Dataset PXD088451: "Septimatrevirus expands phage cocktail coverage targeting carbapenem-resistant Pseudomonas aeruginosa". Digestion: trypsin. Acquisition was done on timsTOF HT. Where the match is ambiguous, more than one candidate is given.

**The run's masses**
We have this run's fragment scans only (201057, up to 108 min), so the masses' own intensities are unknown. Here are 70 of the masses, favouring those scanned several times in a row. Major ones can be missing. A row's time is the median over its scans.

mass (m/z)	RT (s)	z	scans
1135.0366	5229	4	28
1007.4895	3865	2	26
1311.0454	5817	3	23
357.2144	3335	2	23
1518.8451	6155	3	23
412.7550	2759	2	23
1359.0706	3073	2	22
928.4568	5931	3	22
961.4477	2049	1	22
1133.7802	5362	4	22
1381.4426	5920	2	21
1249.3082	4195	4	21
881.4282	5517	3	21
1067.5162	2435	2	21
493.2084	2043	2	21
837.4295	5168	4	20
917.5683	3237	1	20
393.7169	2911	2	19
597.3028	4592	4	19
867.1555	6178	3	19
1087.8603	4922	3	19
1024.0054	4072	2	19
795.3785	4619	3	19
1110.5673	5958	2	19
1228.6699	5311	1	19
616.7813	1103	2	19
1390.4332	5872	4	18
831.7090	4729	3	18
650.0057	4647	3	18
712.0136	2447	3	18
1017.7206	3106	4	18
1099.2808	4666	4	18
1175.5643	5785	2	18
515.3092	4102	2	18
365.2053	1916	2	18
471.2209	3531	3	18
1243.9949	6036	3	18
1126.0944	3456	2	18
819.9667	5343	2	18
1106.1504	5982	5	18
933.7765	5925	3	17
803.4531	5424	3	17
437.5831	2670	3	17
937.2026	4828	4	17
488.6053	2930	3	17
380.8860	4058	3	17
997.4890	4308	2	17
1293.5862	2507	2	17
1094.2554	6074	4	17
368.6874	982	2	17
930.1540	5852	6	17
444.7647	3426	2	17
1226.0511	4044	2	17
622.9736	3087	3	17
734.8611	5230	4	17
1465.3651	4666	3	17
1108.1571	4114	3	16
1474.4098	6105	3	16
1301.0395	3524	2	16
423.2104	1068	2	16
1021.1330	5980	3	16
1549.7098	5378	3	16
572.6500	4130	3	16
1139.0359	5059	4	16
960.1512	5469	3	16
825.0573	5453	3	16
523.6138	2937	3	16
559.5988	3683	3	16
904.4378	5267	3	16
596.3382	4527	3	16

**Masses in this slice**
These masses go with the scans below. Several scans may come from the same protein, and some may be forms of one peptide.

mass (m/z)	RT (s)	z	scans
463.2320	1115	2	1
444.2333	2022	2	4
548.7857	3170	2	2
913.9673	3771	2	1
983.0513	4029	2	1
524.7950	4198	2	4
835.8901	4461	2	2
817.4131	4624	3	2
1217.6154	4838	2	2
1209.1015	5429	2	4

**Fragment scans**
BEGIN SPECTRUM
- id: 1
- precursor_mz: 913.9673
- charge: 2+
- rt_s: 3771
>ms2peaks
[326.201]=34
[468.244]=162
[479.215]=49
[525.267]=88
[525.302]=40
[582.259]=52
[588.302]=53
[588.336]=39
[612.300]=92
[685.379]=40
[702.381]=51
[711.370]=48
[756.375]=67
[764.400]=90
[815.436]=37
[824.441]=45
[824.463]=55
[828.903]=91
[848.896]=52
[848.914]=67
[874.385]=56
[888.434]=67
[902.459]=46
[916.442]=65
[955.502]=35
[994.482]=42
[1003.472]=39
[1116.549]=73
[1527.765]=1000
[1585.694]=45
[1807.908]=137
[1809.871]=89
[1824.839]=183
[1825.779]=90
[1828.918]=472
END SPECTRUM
Best candidate: LGEPAGSVLDGNEVDNLK
Confidence: almost certain
Assignments: 468.244 = b5, 525.267 = b6, 525.302 = internal-PAGSVL, 588.336 = y5, 612.300 = b7, 711.370 = b8, 764.400 = y15²⁺, 824.441 = b9, 828.903 = y16²⁺, 848.896 = y17-NH3²⁺, 888.434 = y8, 1003.472 = y9, 1116.549 = y10, 1527.765 = y15

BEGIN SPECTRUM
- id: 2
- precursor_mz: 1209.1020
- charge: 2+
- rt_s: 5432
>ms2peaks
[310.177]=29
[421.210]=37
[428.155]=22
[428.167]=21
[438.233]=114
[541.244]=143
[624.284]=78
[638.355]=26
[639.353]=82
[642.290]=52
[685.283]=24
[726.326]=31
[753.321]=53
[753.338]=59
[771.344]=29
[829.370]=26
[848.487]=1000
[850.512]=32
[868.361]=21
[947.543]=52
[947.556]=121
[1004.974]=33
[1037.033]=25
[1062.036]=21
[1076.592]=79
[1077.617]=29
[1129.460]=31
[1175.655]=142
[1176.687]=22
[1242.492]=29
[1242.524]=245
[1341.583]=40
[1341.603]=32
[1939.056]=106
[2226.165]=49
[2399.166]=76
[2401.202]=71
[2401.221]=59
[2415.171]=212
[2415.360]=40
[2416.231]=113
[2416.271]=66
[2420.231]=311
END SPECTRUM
Best candidate: [Gln->pyro-Glu]-QGQMLTEDENIVEVPLTVQYK
Confidence: almost certain
Assignments: 310.177 = y2, 421.210 = y3-NH3, 428.155 = b4, 438.233 = y3, 541.244 = b5, 624.284 = b6-H2O, 638.355 = y5, 642.290 = b6, 753.321 = b7-H2O, 771.344 = b7, 848.487 = y7, 868.361 = b8-H2O, 947.556 = y8, 1076.592 = y9, 1129.460 = b10, 1175.655 = y10, 1242.524 = b11, 1341.603 = b12

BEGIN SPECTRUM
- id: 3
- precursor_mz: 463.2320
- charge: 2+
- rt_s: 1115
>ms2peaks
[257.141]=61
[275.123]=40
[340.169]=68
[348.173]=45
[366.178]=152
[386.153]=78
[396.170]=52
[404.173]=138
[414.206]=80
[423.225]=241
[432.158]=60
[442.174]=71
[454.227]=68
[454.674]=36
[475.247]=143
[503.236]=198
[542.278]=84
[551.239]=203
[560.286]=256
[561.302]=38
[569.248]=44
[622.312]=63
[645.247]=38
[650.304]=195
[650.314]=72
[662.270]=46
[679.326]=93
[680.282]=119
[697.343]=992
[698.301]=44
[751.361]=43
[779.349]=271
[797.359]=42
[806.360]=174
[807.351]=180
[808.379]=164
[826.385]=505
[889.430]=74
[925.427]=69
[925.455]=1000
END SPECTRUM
Best candidate: VEHHFEK
Confidence: almost certain
Assignments: 275.123 = internal-HH, 340.169 = y5-H2O²⁺, 366.178 = b3, 423.225 = y3, 454.227 = parent-H2O²⁺, 503.236 = b4, 542.278 = y4-H2O, 551.239 = internal-EHHF, 560.286 = y4, 622.312 = a5, 650.304 = b5, 679.326 = y5-H2O, 697.343 = y5, 779.349 = b6, 808.379 = y6-H2O, 826.385 = y6, 925.455 = parent

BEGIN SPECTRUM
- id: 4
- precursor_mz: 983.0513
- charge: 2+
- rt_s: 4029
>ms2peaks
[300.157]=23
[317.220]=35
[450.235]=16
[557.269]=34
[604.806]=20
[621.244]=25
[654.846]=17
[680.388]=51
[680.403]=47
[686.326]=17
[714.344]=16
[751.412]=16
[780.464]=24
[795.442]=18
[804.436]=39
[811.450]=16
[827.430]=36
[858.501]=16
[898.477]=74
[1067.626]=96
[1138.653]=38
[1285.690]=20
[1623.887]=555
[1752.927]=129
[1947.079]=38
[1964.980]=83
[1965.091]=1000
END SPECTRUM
Best candidate: VLEPQLM[Oxidation]APIQQGQVIGK
Confidence: highly likely
Assignments: 317.220 = y3, 680.403 = b6, 827.430 = b7, 898.477 = b8, 1067.626 = y10, 1138.653 = y11, 1285.690 = y12, 1623.887 = y15, 1752.927 = y16, 1965.091 = parent

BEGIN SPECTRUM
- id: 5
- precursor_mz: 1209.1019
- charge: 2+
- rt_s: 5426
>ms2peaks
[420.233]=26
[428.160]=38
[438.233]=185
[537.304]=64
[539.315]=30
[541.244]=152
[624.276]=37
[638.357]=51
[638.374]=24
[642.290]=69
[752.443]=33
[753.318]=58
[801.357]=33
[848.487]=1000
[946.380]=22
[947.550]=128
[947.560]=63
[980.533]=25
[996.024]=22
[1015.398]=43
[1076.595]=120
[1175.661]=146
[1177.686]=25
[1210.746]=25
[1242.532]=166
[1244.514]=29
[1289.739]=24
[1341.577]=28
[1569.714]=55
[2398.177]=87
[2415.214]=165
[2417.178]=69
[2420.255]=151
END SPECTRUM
Same precursor as scan 2 and at about the same time. Recurring here: scan 2's b11, b12, y3, y5, y7, y8, y9 and y10.
Best candidate: [Gln->pyro-Glu]-QGQMLTEDENIVEVPLTVQYK
Confidence: almost certain
Assignments: 428.160 = b4, 438.233 = y3, 537.304 = y4, 539.315 = internal-PLTVQ, 541.244 = b5, 624.276 = b6-H2O, 638.357 = y5, 642.290 = b6, 753.318 = b7-H2O, 848.487 = y7, 947.560 = y8, 1015.398 = b9, 1076.595 = y9, 1175.661 = y10, 1242.532 = b11, 1341.577 = b12, 1569.714 = b14, 2417.178 = parent

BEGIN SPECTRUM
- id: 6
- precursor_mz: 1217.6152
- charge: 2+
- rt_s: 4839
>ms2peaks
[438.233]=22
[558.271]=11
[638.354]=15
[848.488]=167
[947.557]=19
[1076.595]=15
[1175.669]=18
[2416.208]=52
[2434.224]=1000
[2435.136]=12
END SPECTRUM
Relative to scan 2, the neutral mass is about 17.03 Da heavier. Shared peaks include that scan's y3, y5, y7, y8, y9 and y10. Moved by the same mass: scan 2's b5 to 558.271.
Best candidate: QGQMLTEDENIVEVPLTVQYK
Confidence: highly likely
Assignments: 438.233 = y3, 558.271 = b5, 638.354 = y5, 848.488 = y7, 947.557 = y8, 1076.595 = y9, 1175.669 = y10, 2434.224 = parent

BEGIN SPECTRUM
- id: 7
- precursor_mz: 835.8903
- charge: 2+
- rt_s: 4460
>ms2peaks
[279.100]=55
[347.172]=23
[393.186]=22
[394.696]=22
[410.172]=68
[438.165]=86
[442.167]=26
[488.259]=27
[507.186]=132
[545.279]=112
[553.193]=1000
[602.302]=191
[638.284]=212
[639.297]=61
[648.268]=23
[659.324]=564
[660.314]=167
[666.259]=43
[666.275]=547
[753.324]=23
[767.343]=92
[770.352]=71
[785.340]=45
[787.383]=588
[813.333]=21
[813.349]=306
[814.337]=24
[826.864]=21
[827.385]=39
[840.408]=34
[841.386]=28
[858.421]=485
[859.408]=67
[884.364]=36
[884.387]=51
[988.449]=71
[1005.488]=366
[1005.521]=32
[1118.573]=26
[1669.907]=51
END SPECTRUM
Best candidate: [Gln->pyro-Glu]-QYYDLFAQGGGQNAR
Confidence: almost certain
Assignments: 279.100 = internal-YD, 347.172 = internal-FAQ, 410.172 = a3, 438.165 = b3, 488.259 = y4, 545.279 = y5, 553.193 = b4, 602.302 = y6, 638.284 = a5, 648.268 = b5-H2O, 659.324 = y7, 666.275 = b5, 770.352 = y8-NH3, 787.383 = y8, 813.349 = b6, 841.386 = y9-NH3, 858.421 = y9, 884.387 = b7, 1005.488 = y10, 1118.573 = y11

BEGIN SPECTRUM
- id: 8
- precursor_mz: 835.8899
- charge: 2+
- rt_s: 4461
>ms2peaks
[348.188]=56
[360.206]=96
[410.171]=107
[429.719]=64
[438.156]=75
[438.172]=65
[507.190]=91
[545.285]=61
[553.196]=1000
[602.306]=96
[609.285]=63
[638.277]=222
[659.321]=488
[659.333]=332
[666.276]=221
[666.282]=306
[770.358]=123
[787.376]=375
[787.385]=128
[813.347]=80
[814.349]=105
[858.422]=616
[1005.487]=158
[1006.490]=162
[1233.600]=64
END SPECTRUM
Same precursor as scan 7 and at about the same time. Recurring here: that scan's b5, b6, y5, y6, y7, y8, y9 and y10.
Best candidate: [Gln->pyro-Glu]-QYYDLFAQGGGQNAR
Confidence: almost certain
Assignments: 360.206 = y3, 410.171 = a3, 429.719 = y9²⁺, 438.172 = b3, 545.285 = y5, 553.196 = b4, 602.306 = y6, 659.321 = y7, 666.276 = b5, 770.358 = y8-NH3, 787.385 = y8, 813.347 = b6, 858.422 = y9, 1005.487 = y10, 1006.490 = y10 isotope, 1233.600 = y12

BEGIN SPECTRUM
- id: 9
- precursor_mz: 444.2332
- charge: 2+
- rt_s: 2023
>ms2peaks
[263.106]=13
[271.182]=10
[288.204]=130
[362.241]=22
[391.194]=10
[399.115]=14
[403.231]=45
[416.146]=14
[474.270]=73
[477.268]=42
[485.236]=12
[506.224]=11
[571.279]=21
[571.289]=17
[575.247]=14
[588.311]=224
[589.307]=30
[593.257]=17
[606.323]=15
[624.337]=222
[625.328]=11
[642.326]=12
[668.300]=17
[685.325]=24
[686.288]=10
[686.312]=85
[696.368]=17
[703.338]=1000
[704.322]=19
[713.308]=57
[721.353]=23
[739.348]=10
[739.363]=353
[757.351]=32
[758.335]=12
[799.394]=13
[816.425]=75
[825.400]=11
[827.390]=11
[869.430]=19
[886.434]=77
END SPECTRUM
Best candidate: ALDNADIR
Confidence: almost certain
Assignments: 288.204 = y2, 403.231 = y3, 416.146 = internal-DNAD, 474.270 = y4, 485.236 = b5, 571.279 = y5-NH3, 588.311 = y5, 685.325 = y6-H2O, 686.312 = y6-NH3, 703.338 = y6, 799.394 = y7-NH3, 816.425 = y7
Looks chimeric with: FDFDKSK, 2+, precursor 443.72. Ions: 362.241 = y3, 477.268 = y4, 624.337 = y5, 739.363 = y6

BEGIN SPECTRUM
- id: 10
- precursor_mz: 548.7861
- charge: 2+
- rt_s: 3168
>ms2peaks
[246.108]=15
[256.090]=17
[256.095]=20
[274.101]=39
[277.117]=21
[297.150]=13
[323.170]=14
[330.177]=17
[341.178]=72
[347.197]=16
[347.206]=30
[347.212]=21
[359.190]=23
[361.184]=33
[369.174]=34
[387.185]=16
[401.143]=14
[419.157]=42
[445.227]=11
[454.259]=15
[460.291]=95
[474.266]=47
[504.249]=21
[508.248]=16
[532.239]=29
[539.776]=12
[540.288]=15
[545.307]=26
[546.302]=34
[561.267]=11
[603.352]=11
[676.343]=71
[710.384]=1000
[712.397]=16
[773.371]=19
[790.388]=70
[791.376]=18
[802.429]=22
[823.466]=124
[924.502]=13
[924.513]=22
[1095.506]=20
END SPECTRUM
Best candidate: GDTLYSIATR
Confidence: almost certain
Assignments: 246.108 = a3, 256.095 = b3-H2O, 274.101 = b3, 330.177 = y3-NH3, 347.206 = y3, 359.190 = a4, 369.174 = b4-H2O, 387.185 = b4, 460.291 = y4, 532.239 = b5-H2O, 539.776 = parent-H2O²⁺, 710.384 = y6, 823.466 = y7, 924.513 = y8

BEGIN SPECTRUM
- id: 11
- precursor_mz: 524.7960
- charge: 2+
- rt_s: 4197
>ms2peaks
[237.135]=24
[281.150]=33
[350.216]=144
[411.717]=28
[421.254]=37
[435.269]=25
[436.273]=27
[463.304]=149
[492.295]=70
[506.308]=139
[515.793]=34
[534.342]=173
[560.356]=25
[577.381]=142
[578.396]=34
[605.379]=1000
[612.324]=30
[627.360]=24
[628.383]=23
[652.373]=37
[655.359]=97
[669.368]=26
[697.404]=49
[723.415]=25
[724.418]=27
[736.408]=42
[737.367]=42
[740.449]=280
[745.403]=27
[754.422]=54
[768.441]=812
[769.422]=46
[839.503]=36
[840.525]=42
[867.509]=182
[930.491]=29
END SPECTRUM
Best candidate: VHLLAAYVY
Confidence: almost certain
Assignments: 237.135 = b2, 281.150 = y2, 350.216 = b3, 435.269 = internal-HLLA, 463.304 = b4, 515.793 = parent-H2O²⁺, 534.342 = b5, 577.381 = a6, 605.379 = b6, 740.449 = a7, 768.441 = b7, 867.509 = b8

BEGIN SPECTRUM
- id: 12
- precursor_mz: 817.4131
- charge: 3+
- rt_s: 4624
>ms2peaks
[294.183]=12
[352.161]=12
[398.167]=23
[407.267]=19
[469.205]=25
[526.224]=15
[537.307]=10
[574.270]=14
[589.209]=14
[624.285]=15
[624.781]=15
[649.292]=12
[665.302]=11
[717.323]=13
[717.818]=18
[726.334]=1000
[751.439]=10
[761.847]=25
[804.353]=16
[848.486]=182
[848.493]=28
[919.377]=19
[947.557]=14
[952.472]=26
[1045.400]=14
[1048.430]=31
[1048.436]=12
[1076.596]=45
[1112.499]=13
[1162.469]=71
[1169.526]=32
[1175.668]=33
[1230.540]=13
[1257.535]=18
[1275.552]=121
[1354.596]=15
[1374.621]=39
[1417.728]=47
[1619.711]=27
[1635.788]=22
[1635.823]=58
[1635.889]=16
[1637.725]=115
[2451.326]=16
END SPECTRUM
Relative to scan 6, this peptide measures about 16.00 Da heavier. Shared peaks include scan 6's y7, y8, y9 and y10. Shifted by that mass: that scan's b5 to 574.270.
Best candidate: QGQM[Oxidation]LTEDENIVEVPLTVQYK
Confidence: almost certain
Assignments: 537.307 = y4, 574.270 = b5, 751.439 = y6, 804.353 = b7, 848.486 = y7, 919.377 = b8, 947.557 = y8, 1048.430 = b9, 1076.596 = y9, 1162.469 = b10, 1175.668 = y10, 1257.535 = b11-H2O, 1275.552 = b11, 1374.621 = b12, 1635.788 = b15-CH4SO

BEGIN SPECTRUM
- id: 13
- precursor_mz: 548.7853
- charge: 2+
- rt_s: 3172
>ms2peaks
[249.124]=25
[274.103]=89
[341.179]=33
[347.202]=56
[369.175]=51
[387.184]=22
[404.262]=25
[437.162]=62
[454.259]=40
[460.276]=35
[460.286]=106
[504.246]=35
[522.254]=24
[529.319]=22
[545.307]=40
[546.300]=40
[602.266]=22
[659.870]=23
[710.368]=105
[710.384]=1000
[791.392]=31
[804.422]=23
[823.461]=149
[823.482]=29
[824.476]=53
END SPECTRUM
Same precursor as scan 10 and at about the same time. The peaks in common include that scan's b3, b4, y3, y4, y6 and y7.
Best candidate: GDTLYSIATR
Confidence: highly likely
Assignments: 274.103 = b3, 347.202 = y3, 369.175 = b4-H2O, 387.184 = b4, 460.286 = y4, 529.319 = y5-H2O, 710.384 = y6, 823.461 = y7

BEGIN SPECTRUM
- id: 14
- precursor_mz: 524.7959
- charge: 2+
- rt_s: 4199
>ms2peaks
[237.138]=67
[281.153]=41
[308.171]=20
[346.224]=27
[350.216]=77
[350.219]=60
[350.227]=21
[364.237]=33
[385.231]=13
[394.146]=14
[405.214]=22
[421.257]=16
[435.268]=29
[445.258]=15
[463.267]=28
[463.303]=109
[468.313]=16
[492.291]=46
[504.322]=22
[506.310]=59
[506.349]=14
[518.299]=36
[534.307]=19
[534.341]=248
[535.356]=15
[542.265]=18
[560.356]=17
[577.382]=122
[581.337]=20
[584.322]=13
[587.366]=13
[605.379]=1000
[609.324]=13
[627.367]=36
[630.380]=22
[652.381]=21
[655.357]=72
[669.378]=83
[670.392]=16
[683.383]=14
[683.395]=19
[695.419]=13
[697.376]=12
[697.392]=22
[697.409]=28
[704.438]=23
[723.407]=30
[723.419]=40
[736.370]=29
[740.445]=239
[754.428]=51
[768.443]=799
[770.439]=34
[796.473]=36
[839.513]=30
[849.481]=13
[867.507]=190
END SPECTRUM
Same precursor as scan 11 and at about the same time. The peaks in common include scan 11's b2, b3, b4, b5, b6, b7, b8 and y2.
Best candidate: VHLLAAYVY
Confidence: almost certain
Assignments: 237.138 = b2, 281.153 = y2, 350.219 = b3, 364.237 = internal-HLL, 405.214 = internal-AAYV, 463.303 = b4, 506.349 = a5, 534.341 = b5, 577.382 = a6, 587.366 = b6-H2O, 605.379 = b6, 740.445 = a7, 768.443 = b7, 839.513 = a8, 867.507 = b8

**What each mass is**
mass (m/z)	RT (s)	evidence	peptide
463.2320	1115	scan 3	VEHHFEK
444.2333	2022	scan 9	ALDNADIR
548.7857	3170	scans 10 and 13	GDTLYSIATR
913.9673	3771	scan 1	LGEPAGSVLDGNEVDNLK
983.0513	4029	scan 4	VLEPQLM[Oxidation]APIQQGQVIGK
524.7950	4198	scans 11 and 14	VHLLAAYVY
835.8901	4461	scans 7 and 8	[Gln->pyro-Glu]-QYYDLFAQGGGQNAR
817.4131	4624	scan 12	QGQM[Oxidation]LTEDENIVEVPLTVQYK
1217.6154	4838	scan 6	QGQMLTEDENIVEVPLTVQYK
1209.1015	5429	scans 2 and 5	[Gln->pyro-Glu]-QGQMLTEDENIVEVPLTVQYK